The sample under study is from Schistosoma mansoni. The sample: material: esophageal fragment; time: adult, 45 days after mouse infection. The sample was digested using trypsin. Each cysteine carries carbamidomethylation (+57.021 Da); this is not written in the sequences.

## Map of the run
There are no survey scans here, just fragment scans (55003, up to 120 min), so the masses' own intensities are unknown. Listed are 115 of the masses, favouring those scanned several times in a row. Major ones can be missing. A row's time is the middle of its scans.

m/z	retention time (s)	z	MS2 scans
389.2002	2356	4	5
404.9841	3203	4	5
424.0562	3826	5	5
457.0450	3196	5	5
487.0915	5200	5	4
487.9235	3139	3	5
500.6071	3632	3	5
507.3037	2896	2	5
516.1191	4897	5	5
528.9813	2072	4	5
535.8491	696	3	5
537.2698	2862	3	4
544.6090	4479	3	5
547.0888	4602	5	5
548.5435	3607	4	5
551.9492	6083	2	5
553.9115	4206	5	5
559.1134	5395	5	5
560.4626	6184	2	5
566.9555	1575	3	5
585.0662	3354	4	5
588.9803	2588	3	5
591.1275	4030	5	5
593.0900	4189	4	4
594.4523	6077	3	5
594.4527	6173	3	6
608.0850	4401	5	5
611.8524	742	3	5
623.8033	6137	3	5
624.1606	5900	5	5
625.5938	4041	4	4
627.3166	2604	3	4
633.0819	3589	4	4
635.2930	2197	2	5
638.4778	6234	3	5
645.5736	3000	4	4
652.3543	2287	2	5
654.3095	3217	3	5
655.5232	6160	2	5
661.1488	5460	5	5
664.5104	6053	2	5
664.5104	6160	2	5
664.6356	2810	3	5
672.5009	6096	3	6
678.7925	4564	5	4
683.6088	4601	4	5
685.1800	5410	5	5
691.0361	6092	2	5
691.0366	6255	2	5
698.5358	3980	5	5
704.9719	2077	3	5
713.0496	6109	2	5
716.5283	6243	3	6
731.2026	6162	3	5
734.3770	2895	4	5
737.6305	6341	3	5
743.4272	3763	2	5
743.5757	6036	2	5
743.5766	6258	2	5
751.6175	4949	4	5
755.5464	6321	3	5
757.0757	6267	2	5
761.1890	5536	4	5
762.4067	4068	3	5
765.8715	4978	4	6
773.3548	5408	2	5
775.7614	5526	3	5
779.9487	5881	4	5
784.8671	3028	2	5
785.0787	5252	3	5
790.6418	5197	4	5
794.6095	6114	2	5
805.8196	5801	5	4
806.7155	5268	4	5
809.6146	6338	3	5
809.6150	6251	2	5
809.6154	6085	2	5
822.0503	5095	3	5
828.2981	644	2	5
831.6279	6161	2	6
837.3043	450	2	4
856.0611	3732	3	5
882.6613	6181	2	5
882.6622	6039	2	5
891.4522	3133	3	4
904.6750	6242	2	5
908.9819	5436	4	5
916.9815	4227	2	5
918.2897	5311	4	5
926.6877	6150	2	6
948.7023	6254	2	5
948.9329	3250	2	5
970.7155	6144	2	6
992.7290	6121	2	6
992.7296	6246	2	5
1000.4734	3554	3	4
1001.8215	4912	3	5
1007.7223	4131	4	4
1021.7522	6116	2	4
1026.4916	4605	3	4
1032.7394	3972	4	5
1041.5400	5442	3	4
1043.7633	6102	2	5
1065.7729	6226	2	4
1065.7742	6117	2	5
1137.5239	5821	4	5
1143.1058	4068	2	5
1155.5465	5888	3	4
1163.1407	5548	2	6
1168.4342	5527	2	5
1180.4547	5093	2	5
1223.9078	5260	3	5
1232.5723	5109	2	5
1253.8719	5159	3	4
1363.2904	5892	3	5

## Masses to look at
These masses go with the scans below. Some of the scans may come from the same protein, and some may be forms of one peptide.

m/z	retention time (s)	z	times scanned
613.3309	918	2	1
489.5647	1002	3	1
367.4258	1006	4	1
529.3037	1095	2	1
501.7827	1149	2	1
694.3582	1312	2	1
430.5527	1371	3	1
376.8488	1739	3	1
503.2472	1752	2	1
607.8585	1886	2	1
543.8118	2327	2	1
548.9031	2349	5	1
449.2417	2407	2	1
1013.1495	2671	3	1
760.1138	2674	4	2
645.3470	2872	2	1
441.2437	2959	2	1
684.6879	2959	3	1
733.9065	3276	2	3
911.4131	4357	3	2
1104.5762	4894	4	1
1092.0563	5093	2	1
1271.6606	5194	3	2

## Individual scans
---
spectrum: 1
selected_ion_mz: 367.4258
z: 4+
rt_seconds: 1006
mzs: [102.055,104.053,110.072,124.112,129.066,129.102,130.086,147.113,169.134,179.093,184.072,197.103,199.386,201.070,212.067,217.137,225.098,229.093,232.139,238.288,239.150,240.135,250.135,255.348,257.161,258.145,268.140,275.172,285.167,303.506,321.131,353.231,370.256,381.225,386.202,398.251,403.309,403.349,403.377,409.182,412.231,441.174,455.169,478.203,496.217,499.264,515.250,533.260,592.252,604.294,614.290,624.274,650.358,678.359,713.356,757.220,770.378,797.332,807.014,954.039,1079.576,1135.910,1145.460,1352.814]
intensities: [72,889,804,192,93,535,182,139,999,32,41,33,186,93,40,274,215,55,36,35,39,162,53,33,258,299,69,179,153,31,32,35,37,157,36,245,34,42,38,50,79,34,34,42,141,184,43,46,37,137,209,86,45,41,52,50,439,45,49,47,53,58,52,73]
Possible identities:
#1 LMNNSHGVDSHQK [firm, 99%]
From: Erythrocyte membrane protein, putative (A0A5K4F7L8)
Peaks accounted for:
  104.053 imm. M
  110.072 imm. H
  129.102 y1-18
  130.086 y1-17
  147.113 y1
  197.103 int(SH-28)
  217.137 a2
  225.098 int(SH)
  229.093 int(NN)
  250.135 y4^2+
  257.161 y2-18
  258.145 y2-17
  275.172 y2
  409.182 int(HGVD)
  412.231 y3
  499.264 y4
  614.290 y5
  713.356 y6
  770.378 y7

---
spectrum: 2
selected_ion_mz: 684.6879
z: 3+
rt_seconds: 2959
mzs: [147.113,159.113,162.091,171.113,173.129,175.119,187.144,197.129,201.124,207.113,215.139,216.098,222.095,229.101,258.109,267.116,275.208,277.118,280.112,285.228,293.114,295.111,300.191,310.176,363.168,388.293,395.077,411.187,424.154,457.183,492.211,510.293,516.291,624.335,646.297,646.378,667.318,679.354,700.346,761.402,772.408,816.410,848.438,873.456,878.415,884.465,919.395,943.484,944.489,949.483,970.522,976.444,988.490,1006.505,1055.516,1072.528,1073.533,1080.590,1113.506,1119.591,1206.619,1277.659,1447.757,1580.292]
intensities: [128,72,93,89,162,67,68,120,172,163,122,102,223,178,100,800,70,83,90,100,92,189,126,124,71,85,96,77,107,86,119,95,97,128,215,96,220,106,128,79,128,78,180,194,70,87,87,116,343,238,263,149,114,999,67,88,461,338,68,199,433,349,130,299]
Possible identities:
#1 FSQEIGLASLGTSDEEIKK [firm, 99%]
From: Tryptophan hydroxylase (TPH, O96370)
Peaks accounted for:
  147.113 y1
  207.113 a2
  275.208 y2
  363.168 b3
  388.293 y3
  492.211 b4
  646.378 y5
  761.402 y6
  772.408 y15-17^2+
  848.438 y7
  949.483 y8
  988.490 y9-18
  1006.505 y9
  1119.591 y10
  1206.619 y11
  1277.659 y12
  1447.757 y14

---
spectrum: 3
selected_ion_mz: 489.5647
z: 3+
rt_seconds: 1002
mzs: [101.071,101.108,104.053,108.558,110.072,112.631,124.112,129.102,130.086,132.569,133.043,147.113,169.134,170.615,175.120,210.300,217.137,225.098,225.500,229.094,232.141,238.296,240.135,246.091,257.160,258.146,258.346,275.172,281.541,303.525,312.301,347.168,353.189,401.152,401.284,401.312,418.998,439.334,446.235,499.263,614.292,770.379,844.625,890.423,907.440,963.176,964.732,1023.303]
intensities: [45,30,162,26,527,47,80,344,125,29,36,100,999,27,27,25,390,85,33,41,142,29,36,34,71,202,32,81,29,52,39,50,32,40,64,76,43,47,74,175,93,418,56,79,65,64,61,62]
The same neutral mass as scan 1, in a different charge state and at about the same time. Shared peaks include that scan's y1, y2, y4, y5 and y7.
Possible identities:
#1 LMNNSHGVDSHQK [firm, 99%]
From: Erythrocyte membrane protein, putative (A0A5K4F7L8)
Peaks accounted for:
  101.071 imm. Q
  101.108 imm. K
  104.053 imm. M
  110.072 imm. H
  129.102 y1-18
  130.086 y1-17
  147.113 y1
  217.137 a2
  225.098 int(SH)
  229.094 int(NN)
  246.091 int(MN)
  257.160 y2-18
  258.146 y2-17
  275.172 y2
  499.263 y4
  614.292 y5
  770.379 y7
  907.440 y8

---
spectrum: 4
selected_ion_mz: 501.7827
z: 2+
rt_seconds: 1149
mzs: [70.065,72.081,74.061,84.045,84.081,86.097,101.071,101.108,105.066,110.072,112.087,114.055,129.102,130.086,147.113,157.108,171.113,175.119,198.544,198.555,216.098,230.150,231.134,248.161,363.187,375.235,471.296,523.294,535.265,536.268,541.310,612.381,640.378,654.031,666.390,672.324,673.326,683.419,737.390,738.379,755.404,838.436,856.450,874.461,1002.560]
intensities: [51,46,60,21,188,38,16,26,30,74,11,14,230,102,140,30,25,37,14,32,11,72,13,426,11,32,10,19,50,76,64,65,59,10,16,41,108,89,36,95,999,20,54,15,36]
Possible identities:
#1 RPLSSVDTK [firm, 99%]
From: Erythrocyte membrane protein, putative (A0A5K4F7L8)
Peaks accounted for:
  70.065 imm. P
  72.081 imm. V
  74.061 imm. T
  84.081 imm. K-17
  86.097 imm. L/I
  101.108 imm. K
  112.087 imm. R-17
  129.102 y1-18
  130.086 y1-17
  147.113 y1
  230.150 y2-18
  231.134 y2-17
  248.161 y2
  363.187 y3
  523.294 b5-18
  541.310 b5
  612.381 a6
  640.378 b6
  737.390 b7-18
  738.379 b7-17
  755.404 b7
  838.436 b8-18
  856.450 b8
  1002.560 parent

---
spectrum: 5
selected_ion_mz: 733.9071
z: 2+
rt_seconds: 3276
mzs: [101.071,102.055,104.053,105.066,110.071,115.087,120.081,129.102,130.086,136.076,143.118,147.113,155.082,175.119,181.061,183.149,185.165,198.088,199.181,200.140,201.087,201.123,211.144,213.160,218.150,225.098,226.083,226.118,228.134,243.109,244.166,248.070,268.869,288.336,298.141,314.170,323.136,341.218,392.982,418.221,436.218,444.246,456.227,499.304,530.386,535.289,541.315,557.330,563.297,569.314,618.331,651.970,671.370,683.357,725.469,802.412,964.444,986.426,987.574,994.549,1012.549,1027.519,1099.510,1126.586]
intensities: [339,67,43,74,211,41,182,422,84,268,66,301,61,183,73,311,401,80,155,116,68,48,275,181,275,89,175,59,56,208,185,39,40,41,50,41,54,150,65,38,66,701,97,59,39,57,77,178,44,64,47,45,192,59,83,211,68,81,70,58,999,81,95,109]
Possible identities:
#1 IVQNPLMNLPEAK [firm, 99%]
From: Tryptophan hydroxylase (TPH, O96370)
Peaks accounted for:
  101.071 imm. Q
  102.055 imm. E
  104.053 imm. M
  129.102 y1-18
  130.086 y1-17
  147.113 y1
  183.149 int(PL-28)
  185.165 a2
  200.140 y2-18
  201.087 int(EA)
  201.123 y2-17
  211.144 int(PL)
  213.160 b2
  218.150 y2
  228.134 int(VQ)
  243.109 int(QN)
  298.141 int(PEA)
  341.218 b3
  444.246 y4
  456.227 int(NPLM)
  535.289 b5-17
  557.330 y5
  569.314 int(PLMNL)
  671.370 y6
  802.412 y7
  1012.549 y9
  1126.586 y10

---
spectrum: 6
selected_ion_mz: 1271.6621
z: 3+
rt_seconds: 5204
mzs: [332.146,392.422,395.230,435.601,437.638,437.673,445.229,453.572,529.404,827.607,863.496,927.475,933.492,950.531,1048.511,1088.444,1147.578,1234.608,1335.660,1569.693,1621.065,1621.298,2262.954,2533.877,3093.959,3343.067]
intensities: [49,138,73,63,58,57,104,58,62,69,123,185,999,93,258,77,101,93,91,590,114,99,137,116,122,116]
Possible identities:
#1 TTELVNSSLPPVTLQNISLNNELTSVDPMLNSLMK [tentative, 60%]
From: Erythrocyte membrane protein, putative (A0A5K4F7L8), if the peptide is right
Peaks accounted for:
  332.146 b3
  395.230 int(SLPP)
  445.229 b4
  927.475 b9-18
  933.492 y8
  1048.511 y9
  1147.578 y10
  1234.608 y11
  1335.660 y12

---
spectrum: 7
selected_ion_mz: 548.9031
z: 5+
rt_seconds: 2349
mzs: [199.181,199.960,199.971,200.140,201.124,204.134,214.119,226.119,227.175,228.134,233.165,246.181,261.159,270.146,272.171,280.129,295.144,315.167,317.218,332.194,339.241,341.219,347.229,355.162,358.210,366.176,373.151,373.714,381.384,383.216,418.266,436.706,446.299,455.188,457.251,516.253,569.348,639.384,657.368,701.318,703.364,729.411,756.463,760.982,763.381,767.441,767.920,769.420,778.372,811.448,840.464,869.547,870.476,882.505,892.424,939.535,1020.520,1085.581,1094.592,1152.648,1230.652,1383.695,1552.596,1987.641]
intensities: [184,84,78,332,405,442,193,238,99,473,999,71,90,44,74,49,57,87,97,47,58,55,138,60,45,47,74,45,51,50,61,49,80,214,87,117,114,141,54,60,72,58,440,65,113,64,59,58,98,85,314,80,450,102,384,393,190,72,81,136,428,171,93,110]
Possible identities:
#1 ASSLNVVSNRVPSAKPIKEESETIGK [good, 90%]
From: Erythrocyte membrane protein, putative (A0A5K4F7L8)
Peaks accounted for:
  201.124 y4-17^2+
  204.134 y2
  315.167 int(SLN)
  317.218 y3
  339.241 int(KPI)
  418.266 y4
  457.251 int(VSNR)
  763.381 y7
  892.424 y8
  1020.520 y9
  1230.652 y11

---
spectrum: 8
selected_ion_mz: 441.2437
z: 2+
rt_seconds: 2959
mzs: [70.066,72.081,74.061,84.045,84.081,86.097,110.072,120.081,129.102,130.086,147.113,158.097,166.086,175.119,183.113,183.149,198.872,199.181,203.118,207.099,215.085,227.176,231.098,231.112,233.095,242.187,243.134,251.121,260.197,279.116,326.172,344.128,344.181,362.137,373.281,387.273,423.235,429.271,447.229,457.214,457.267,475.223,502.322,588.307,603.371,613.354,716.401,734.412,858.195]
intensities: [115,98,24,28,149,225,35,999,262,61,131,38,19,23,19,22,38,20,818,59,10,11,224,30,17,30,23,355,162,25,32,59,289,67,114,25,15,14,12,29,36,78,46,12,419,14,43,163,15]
Possible identities:
#1 FMTELLK [firm, 99%]
From: Erythrocyte membrane protein, putative (A0A5K4F7L8)
Peaks accounted for:
  74.061 imm. T
  84.045 imm. E-18
  84.081 imm. K-17
  86.097 imm. L/I
  120.081 imm. F
  129.102 y1-18
  130.086 y1-17
  147.113 y1
  199.181 int(LL-28)
  215.085 int(MT-18)
  227.176 int(LL)
  231.098 int(TE)
  233.095 int(MT)
  242.187 y2-18
  243.134 int(EL)
  251.121 a2
  260.197 y2
  279.116 b2
  326.172 int(TEL-18)
  344.128 int(MTE-18)
  344.181 int(TEL)
  362.137 int(MTE)
  373.281 y3
  457.267 int(TELL)
  475.223 int(MTEL)
  502.322 y4
  603.371 y5
  716.401 y6-18
  734.412 y6

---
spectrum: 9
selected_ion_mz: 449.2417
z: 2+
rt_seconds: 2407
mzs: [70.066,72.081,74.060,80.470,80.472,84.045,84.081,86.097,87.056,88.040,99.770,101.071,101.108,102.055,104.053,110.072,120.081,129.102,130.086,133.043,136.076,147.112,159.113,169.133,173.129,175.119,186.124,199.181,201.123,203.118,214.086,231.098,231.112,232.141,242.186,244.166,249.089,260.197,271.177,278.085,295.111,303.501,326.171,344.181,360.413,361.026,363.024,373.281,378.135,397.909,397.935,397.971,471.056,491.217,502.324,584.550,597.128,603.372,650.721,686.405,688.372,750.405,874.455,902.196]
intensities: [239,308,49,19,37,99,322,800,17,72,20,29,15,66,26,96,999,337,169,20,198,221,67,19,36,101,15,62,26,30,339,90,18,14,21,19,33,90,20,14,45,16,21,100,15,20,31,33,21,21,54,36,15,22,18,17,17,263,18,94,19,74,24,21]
Relative to scan 8, this peptide measures about 16.00 Da heavier. The peaks in common include scan 8's y1, y2, y3, y4 and y5. Moved by the same mass: that scan's b2 to 295.111, y6 to 750.405.
Possible identities:
#1 FM(ox)TELLK [firm, 99%]
From: Erythrocyte membrane protein, putative (A0A5K4F7L8)
Peaks accounted for:
  74.060 imm. T
  84.045 imm. E-18
  84.081 imm. K-17
  86.097 imm. L/I
  101.108 imm. K
  102.055 imm. E
  104.053 imm. M
  120.081 imm. F
  129.102 y1-18
  130.086 y1-17
  147.112 y1
  231.098 int(TE)
  231.112 b2-64
  242.186 y2-18
  249.089 int(M(ox)T)
  260.197 y2
  295.111 b2
  326.171 int(TEL-18)
  344.181 int(TEL)
  373.281 y3
  378.135 int(M(ox)TE)
  491.217 int(M(ox)TEL)
  502.324 y4
  603.372 y5
  686.405 y6-64
  750.405 y6

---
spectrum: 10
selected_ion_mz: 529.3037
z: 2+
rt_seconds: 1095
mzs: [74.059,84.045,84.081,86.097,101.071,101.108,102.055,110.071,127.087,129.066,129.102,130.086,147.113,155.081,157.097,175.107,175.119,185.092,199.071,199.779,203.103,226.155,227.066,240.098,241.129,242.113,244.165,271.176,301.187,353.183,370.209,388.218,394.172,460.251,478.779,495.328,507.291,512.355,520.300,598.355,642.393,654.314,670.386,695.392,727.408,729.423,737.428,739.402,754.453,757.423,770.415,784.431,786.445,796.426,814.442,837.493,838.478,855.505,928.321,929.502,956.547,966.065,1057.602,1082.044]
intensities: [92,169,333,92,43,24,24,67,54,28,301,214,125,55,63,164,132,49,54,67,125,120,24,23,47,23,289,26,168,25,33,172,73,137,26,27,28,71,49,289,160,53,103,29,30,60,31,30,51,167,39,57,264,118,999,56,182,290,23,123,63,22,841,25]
Possible identities:
#1 TTTRPLSGPK [firm, 99%]
From: Erythrocyte membrane protein, putative (A0A5K4F7L8)
Peaks accounted for:
  74.059 a1
  84.081 imm. K-17
  86.097 imm. L/I
  101.108 imm. K
  127.087 int(GP-28)
  129.102 y1-18
  130.086 y1-17
  147.113 y1
  155.081 int(GP)
  175.107 a2
  185.092 b2-18
  203.103 b2
  226.155 y2-18
  242.113 int(SGP)
  244.165 y2
  301.187 y3
  370.209 y4-18
  388.218 y4
  460.251 b4
  478.779 y9^2+
  520.300 parent-18^2+
  598.355 y6
  642.393 a6
  670.386 b6
  729.423 a7
  737.428 y7-17
  739.402 b7-18
  754.453 y7
  757.423 b7
  786.445 a8
  796.426 b8-18
  814.442 b8
  837.493 y8-18
  838.478 y8-17
  855.505 y8
  956.547 y9
  1057.602 parent

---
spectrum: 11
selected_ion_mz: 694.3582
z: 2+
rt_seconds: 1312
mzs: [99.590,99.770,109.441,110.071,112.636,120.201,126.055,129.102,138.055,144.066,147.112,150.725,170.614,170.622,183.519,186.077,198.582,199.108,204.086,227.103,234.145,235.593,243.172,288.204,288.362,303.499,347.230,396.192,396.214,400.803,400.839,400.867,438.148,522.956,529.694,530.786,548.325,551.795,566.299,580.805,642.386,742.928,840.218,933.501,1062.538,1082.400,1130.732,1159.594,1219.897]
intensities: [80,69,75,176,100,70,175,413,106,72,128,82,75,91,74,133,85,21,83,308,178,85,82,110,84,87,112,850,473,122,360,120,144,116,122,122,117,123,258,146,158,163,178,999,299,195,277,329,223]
Possible identities:
#1 IDPESNQEKLSK [firm, 99%]
From: Erythrocyte membrane protein, putative (A0A5K4F7L8)
Peaks accounted for:
  129.102 y1-18
  147.112 y1
  234.145 y2
  347.230 y3
  933.501 y8
  1062.538 y9
  1159.594 y10

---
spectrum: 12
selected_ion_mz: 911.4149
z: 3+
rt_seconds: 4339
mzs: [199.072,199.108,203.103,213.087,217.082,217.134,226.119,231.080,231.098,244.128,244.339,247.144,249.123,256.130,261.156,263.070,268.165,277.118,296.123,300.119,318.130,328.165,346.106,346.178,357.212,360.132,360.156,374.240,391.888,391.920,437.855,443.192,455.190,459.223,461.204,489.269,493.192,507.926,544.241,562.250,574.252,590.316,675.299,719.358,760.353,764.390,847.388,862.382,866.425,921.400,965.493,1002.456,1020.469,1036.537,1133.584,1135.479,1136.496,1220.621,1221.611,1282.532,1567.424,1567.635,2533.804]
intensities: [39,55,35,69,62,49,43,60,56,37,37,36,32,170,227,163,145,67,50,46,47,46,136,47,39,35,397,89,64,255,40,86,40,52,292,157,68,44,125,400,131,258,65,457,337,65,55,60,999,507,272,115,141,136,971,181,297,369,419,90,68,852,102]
Possible identities:
#1 TPFDTPFDVDM(ox)TESPAVFETDINK [firm, 99%]
From: Erythrocyte membrane protein, putative (A0A5K4F7L8)
Peaks accounted for:
  199.072 int(DT-18)
  199.108 b2
  203.103 int(TE-28)
  213.087 int(TE-18)
  217.082 int(DT)
  231.098 int(TE)
  244.128 y2-17
  247.144 int(VF)
  249.123 int(FE-28)
  256.130 int(SPA)
  261.156 y2
  263.070 int(DM(ox))
  268.165 int(PAV)
  277.118 int(FE)
  300.119 int(TES-18)
  318.130 int(TES)
  328.165 b3-18
  346.178 b3
  357.212 y3-17
  360.156 int(PFD)
  374.240 y3
  443.192 b4-18
  459.223 int(PFDV)
  461.204 b4
  489.269 y4
  493.192 int(FETD)
  544.241 b5-18
  562.250 b5
  574.252 int(PFDVD)
  590.316 y5
  719.358 y6
  866.425 y7
  921.400 b8
  965.493 y8
  1002.456 b9-18
  1020.469 b9
  1036.537 y9
  1133.584 y10
  1220.621 y11
  1282.532 b11

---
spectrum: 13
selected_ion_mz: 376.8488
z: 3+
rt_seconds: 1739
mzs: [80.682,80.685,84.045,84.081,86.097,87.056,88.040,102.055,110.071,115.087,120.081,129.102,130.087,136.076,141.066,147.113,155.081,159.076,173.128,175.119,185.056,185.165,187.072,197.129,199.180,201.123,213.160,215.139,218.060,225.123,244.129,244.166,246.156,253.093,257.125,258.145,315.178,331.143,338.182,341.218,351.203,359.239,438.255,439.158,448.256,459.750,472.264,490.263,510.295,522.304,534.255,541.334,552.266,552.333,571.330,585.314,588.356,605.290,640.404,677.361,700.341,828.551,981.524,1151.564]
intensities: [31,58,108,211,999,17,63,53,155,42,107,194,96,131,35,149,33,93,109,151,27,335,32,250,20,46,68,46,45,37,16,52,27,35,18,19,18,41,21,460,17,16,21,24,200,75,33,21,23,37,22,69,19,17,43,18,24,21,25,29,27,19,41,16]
Possible identities:
#1 ELDADHPGFK [firm, 99%]
From: Tryptophan hydroxylase (TPH, O96370)
Peaks accounted for:
  84.045 imm. E-18
  84.081 imm. K-17
  86.097 imm. L/I
  88.040 imm. D
  102.055 a1
  110.071 imm. H
  120.081 imm. F
  129.102 y1-18
  130.087 y1-17
  147.113 y1
  215.139 a2
  225.123 b2-18
  351.203 y3
  439.158 int(DADH)
  448.256 y4
  585.314 y5
  700.341 y6

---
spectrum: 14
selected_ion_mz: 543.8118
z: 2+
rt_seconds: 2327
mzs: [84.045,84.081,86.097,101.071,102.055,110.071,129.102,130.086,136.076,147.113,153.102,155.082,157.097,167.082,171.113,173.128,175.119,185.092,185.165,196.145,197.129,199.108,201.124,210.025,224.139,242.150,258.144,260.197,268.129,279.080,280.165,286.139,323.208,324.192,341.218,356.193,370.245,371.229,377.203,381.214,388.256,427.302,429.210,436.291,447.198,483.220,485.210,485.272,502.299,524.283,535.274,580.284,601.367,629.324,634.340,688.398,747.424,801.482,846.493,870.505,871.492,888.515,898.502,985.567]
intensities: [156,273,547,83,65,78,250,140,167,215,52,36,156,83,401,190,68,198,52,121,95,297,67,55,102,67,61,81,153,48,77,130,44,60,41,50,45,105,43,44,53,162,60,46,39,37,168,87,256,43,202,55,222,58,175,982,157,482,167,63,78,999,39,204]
Possible identities:
#1 TPSLSVNQLK [firm, 99%]
From: Erythrocyte membrane protein, putative (A0A5K4F7L8)
Peaks accounted for:
  84.045 imm. Q-17
  84.081 imm. K-17
  86.097 imm. L/I
  101.071 imm. Q
  129.102 y1-18
  130.086 y1-17
  147.113 y1
  157.097 int(PS-28)
  167.082 int(PS-18)
  171.113 a2
  173.128 int(SL-28)
  185.092 int(PS)
  199.108 b2
  201.124 int(SL)
  242.150 int(QL)
  258.144 a3
  260.197 y2
  268.129 b3-18
  286.139 b3
  356.193 int(NQL)
  370.245 y3-18
  371.229 y3-17
  381.214 b4-18
  388.256 y3
  429.210 int(SVNQ)
  485.272 y4-17
  502.299 y4
  601.367 y5
  688.398 y6
  801.482 y7
  870.505 y8-18
  871.492 y8-17
  888.515 y8
  985.567 y9

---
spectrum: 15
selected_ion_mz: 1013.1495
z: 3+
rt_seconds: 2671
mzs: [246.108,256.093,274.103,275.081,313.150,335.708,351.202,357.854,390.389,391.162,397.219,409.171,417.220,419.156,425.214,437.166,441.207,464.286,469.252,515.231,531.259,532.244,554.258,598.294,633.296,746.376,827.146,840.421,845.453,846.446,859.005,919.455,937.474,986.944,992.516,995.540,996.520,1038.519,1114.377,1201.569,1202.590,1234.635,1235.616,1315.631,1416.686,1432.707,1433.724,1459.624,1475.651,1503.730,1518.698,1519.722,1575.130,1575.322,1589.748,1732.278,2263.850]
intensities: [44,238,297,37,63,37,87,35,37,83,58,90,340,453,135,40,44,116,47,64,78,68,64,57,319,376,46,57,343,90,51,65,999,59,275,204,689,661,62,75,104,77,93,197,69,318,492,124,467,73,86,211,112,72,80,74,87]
Possible identities:
#1 SSIHENSGNHLDNLSPTNQFVITDNQR [good, 90%]
From: Erythrocyte membrane protein, putative (A0A5K4F7L8)
Peaks accounted for:
  313.150 int(PTN)
  397.219 a4
  417.220 y3
  425.214 b4
  441.207 int(PTNQ)
  532.244 y4
  554.258 b5
  633.296 y5
  746.376 y6
  845.453 y7
  992.516 y8
  1234.635 y10
  1432.707 y12
  1518.698 b14
  1519.722 y13
Probable second peptide in the scan: DGTYICNYTPLEEGQHK/2 at m/z 1012.96, with b3 274.103, b4 437.166, y4 469.252, y5 598.294, y7 840.421, y8 937.474, y9 1038.519, y11 1315.631, y12 1475.651

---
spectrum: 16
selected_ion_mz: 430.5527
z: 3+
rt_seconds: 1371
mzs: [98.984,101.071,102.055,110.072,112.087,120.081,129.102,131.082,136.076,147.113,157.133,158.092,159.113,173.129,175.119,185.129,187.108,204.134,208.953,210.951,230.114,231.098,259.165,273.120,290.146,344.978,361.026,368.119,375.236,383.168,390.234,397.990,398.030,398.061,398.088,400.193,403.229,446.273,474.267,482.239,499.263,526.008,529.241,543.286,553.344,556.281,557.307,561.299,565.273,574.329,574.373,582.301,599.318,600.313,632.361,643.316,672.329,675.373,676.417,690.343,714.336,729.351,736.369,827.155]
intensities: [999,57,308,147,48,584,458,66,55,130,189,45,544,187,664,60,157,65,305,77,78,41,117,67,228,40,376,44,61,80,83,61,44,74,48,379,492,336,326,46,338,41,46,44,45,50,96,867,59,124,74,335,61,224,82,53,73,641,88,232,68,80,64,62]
Possible identities:
#1 QRDVTESAIDR [firm, 99%]
From: Calcium load-activated calcium channel (A0A3Q0KV56)
Peaks accounted for:
  101.071 a1
  102.055 imm. E
  112.087 imm. R-17
  158.092 y1-17
  175.119 y1
  273.120 y2-17
  290.146 y2
  383.168 b3-17
  400.193 b3
  403.229 y3
  474.267 y4
  482.239 b4-17
  499.263 b4
  543.286 y5-18
  561.299 y5
  582.301 b5-18
  600.313 b5
  672.329 y6-18
  690.343 y6
  729.351 b6

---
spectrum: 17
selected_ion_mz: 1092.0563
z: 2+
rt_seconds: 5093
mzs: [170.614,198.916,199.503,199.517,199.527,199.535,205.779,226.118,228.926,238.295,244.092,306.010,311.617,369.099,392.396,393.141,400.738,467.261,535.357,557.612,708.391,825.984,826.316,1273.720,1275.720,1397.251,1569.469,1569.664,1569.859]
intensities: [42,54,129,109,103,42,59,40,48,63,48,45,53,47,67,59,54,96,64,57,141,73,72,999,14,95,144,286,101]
Possible identities:
#1 AGYNEFDLPQLQVVSDFLK [tentative, 60%]
From: Tryptophan hydroxylase (TPH, O96370), if the peptide is right
Peaks accounted for:
  467.261 int(PQLQ)
  708.391 y6
  1273.720 y11

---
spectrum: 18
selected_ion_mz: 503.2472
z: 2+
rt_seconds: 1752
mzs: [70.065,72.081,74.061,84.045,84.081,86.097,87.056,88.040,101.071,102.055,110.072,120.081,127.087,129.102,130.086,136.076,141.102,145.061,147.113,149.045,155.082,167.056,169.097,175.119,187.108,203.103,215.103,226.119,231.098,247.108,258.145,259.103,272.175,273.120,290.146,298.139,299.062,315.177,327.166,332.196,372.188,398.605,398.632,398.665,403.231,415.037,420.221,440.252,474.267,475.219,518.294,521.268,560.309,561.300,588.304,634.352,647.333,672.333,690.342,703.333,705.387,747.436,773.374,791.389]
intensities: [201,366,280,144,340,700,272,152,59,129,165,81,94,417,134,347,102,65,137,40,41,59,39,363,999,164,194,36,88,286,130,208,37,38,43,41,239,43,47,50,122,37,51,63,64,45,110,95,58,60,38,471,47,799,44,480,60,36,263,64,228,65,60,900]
Compared with scan 16, the neutral mass is about 284.16 Da lighter. Recurring here: scan 16's y1, y2, y3, y4, y5 and y6. Shifted by that mass: that scan's b4 to 215.103 (b2 here).
Possible identities:
#1 DVTESAIDR [firm, 99%]
From: Calcium load-activated calcium channel (A0A3Q0KV56)
Peaks accounted for:
  72.081 imm. V
  74.061 imm. T
  84.045 imm. E-18
  86.097 imm. L/I
  88.040 a1
  102.055 imm. E
  175.119 y1
  187.108 a2
  203.103 int(TE-28)
  215.103 b2
  231.098 int(TE)
  273.120 y2-17
  290.146 y2
  298.139 b3-18
  403.231 y3
  474.267 y4
  561.300 y5
  672.333 y6-18
  690.342 y6
  773.374 y7-18
  791.389 y7
Probable second peptide in the scan: SGNLLTSGTR/2 at m/z 503.27, with b2 145.061, b3 259.103, b4 372.188, y4 420.221, y5 521.268, y6 634.352, y7 747.436

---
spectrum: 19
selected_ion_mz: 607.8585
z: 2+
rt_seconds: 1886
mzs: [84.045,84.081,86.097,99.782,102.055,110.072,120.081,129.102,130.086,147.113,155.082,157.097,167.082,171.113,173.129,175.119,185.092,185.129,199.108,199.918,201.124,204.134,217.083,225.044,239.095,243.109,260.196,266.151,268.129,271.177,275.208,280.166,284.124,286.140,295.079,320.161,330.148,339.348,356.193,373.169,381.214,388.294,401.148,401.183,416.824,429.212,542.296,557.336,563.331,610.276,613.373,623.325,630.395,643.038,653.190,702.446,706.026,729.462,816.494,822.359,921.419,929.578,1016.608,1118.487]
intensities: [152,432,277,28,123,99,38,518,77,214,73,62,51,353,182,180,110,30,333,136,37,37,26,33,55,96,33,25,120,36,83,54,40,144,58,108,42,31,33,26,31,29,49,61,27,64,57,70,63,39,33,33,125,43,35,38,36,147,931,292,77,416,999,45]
Relative to scan 14, the neutral mass is about 128.09 Da heavier. The peaks in common include scan 14's b2, b3 and y1. Shifted by that mass: that scan's y2 to 388.294 (y3 here), y4 to 630.395 (y5 here), y5 to 729.462 (y6 here), y6 to 816.494 (y7 here), y7 to 929.578 (y8 here).
Possible identities:
#1 TPSLSVNQLKK [firm, 99%]
From: Erythrocyte membrane protein, putative (A0A5K4F7L8)
Peaks accounted for:
  84.045 imm. Q-17
  84.081 imm. K-17
  86.097 imm. L/I
  129.102 y1-18
  130.086 y1-17
  147.113 y1
  157.097 int(PS-28)
  167.082 int(PS-18)
  171.113 a2
  173.129 int(SL-28)
  185.092 int(PS)
  199.108 b2
  201.124 int(SL)
  243.109 int(NQ)
  268.129 b3-18
  275.208 y2
  286.140 b3
  356.193 int(NQL)
  381.214 b4-18
  388.294 y3
  429.212 int(SVNQ)
  557.336 y10^2+
  613.373 y5-17
  630.395 y5
  729.462 y6
  816.494 y7
  929.578 y8
  1016.608 y9

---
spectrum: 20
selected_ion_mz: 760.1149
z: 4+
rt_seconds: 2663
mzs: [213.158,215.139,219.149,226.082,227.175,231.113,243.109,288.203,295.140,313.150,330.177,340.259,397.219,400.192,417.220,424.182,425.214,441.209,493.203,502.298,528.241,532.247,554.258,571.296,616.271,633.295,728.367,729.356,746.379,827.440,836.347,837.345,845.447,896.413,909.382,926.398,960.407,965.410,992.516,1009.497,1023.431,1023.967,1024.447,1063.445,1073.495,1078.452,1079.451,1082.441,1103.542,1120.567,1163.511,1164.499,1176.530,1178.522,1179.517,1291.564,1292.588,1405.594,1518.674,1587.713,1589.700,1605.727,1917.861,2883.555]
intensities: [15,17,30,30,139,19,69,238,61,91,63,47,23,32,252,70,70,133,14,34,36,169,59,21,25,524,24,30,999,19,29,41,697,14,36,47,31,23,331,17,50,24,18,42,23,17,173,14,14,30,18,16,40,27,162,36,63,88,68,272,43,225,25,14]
Same neutral mass as scan 15, in a different charge state and at about the same time. The peaks in common include scan 15's b5, b14, y3, y4, y5, y6, y7 and y8.
Possible identities:
#1 SSIHENSGNHLDNLSPTNQFVITDNQR [firm, 99%]
From: Erythrocyte membrane protein, putative (A0A5K4F7L8)
Peaks accounted for:
  213.158 int(VI)
  215.139 int(IT)
  243.109 int(NQ)
  295.140 int(PTN-18)
  313.150 int(PTN)
  397.219 a4
  400.192 y3-17
  417.220 y3
  425.214 b4
  441.209 int(PTNQ)
  532.247 y4
  554.258 b5
  616.271 y5-17
  633.295 y5
  728.367 y6-18
  729.356 y6-17
  746.379 y6
  827.440 y7-18
  845.447 y7
  926.398 b9
  992.516 y8
  1063.445 b10
  1103.542 y9-17
  1120.567 y9
  1176.530 b11
  1291.564 b12
  1405.594 b13
  1518.674 b14
  1587.713 b15-18
  1605.727 b15
  1917.861 b18

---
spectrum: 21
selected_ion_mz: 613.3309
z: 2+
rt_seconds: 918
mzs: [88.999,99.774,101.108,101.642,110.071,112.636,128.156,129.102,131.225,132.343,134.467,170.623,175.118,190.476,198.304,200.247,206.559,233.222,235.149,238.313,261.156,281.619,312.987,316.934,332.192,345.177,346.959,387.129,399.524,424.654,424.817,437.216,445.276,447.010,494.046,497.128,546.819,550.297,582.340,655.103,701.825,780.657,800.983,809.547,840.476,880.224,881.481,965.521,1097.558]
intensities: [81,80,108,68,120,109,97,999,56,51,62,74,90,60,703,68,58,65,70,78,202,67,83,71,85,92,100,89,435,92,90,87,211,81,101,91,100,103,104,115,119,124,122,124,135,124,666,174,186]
Possible identities:
#1 KSEPTTHLANK [firm, 99%]
From: Erythrocyte membrane protein, putative (A0A5K4F7L8)
Peaks accounted for:
  101.108 a1
  110.071 imm. H
  129.102 y1-18
  261.156 y2
  332.192 y3
  345.177 b3
  437.216 int(PTTH)
  445.276 y4
  550.297 int(PTTHL)
  582.340 y5
  881.481 y8
  1097.558 y10

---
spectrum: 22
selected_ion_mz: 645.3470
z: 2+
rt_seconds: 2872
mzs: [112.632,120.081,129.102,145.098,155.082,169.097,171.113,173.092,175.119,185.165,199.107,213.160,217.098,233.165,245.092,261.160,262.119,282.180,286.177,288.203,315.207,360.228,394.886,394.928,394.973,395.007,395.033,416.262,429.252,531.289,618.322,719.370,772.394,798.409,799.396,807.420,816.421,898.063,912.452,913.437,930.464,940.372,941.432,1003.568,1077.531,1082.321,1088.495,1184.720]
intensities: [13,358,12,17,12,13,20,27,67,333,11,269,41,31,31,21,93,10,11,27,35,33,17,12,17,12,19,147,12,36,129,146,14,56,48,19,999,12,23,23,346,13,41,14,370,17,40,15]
Possible identities:
#1 VLFNPTSDQLR [firm, 99%]
From: Erythrocyte membrane protein, putative (A0A5K4F7L8)
Peaks accounted for:
  120.081 imm. F
  171.113 int(PT-28)
  175.119 y1
  185.165 a2
  199.107 int(PT)
  213.160 b2
  233.165 int(LF-28)
  261.160 int(LF)
  262.119 int(FN)
  288.203 y2
  360.228 b3
  416.262 y3
  531.289 y4
  618.322 y5
  719.370 y6
  798.409 y7-18
  799.396 y7-17
  816.421 y7
  912.452 y8-18
  913.437 y8-17
  930.464 y8
  1077.531 y9

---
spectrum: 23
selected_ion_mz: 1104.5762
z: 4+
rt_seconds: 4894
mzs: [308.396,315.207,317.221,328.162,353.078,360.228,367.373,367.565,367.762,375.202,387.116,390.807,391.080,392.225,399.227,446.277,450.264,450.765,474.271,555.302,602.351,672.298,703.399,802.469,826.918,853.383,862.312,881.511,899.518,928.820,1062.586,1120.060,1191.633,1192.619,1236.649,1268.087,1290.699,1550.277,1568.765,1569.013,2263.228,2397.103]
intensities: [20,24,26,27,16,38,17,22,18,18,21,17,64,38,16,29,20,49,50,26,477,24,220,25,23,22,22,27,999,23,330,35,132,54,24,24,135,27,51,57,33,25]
Possible identities:
#1 VLFNPTSDQLRFGLQEALSHMIVNNNSVVEYPVTPSTLGK [good, 90%]
From: Erythrocyte membrane protein, putative (A0A5K4F7L8)
Peaks accounted for:
  317.221 y3
  328.162 int(VNN)
  360.228 b3
  375.202 int(LFN)
  399.227 int(PSTL)
  446.277 a4
  450.264 y9^2+
  474.271 b4
  602.351 y6
  703.399 y7
  802.469 y8
  881.511 y9-18
  899.518 y9
  1062.586 y10
  1191.633 y11
  1290.699 y12

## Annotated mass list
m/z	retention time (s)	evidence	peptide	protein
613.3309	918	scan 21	KSEPTTHLANK	Erythrocyte membrane protein, putative (A0A5K4F7L8)
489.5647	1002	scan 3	LMNNSHGVDSHQK	Erythrocyte membrane protein, putative (A0A5K4F7L8)
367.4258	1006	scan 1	LMNNSHGVDSHQK	Erythrocyte membrane protein, putative (A0A5K4F7L8)
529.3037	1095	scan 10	TTTRPLSGPK	Erythrocyte membrane protein, putative (A0A5K4F7L8)
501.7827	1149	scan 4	RPLSSVDTK	Erythrocyte membrane protein, putative (A0A5K4F7L8)
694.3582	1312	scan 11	IDPESNQEKLSK	Erythrocyte membrane protein, putative (A0A5K4F7L8)
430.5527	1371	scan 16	QRDVTESAIDR	Calcium load-activated calcium channel (A0A3Q0KV56)
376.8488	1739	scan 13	ELDADHPGFK	TPH
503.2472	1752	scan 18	DVTESAIDR	Calcium load-activated calcium channel (A0A3Q0KV56)
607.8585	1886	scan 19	TPSLSVNQLKK	Erythrocyte membrane protein, putative (A0A5K4F7L8)
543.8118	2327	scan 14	TPSLSVNQLK	Erythrocyte membrane protein, putative (A0A5K4F7L8)
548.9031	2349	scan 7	ASSLNVVSNRVPSAKPIKEESETIGK	Erythrocyte membrane protein, putative (A0A5K4F7L8)
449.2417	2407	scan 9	FM(ox)TELLK	Erythrocyte membrane protein, putative (A0A5K4F7L8)
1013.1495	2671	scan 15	SSIHENSGNHLDNLSPTNQFVITDNQR	Erythrocyte membrane protein, putative (A0A5K4F7L8)
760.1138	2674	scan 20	SSIHENSGNHLDNLSPTNQFVITDNQR	Erythrocyte membrane protein, putative (A0A5K4F7L8)
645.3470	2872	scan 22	VLFNPTSDQLR	Erythrocyte membrane protein, putative (A0A5K4F7L8)
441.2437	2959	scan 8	FMTELLK	Erythrocyte membrane protein, putative (A0A5K4F7L8)
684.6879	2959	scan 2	FSQEIGLASLGTSDEEIKK	TPH
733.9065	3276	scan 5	IVQNPLMNLPEAK	TPH
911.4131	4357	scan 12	TPFDTPFDVDM(ox)TESPAVFETDINK	Erythrocyte membrane protein, putative (A0A5K4F7L8)
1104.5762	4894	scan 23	VLFNPTSDQLRFGLQEALSHMIVNNNSVVEYPVTPSTLGK	Erythrocyte membrane protein, putative (A0A5K4F7L8)
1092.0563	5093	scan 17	AGYNEFDLPQLQVVSDFLK (uncertain)	TPH, if the peptide is right
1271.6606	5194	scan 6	TTELVNSSLPPVTLQNISLNNELTSVDPMLNSLMK (uncertain)	Erythrocyte membrane protein, putative (A0A5K4F7L8), if the peptide is right

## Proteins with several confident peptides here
- Scans 1, 3, 4, 7, 8, 9, 10, 11, 12, 14, 15, 19, 20, 21, 22 and 23: 13 peptides of Erythrocyte membrane protein, putative (A0A5K4F7L8). These scans cover residues 13-24, 77-116, 335-341, 553-563, 574-595, 617-626, 661-671, 677-702, 738-764 and 893-916 of its 2266 residues. Scan 6 may belong here too.
- Scans 2, 5 and 13: 3 peptides of Tryptophan hydroxylase (TPH, O96370). These scans cover residues 123-135, 166-175 and 327-345 of its 497 residues. Scan 17 may belong here too.
- Scans 16 and 18: 2 peptides of Calcium load-activated calcium channel (A0A3Q0KV56). These scans cover residues 50-60 of its 177 residues.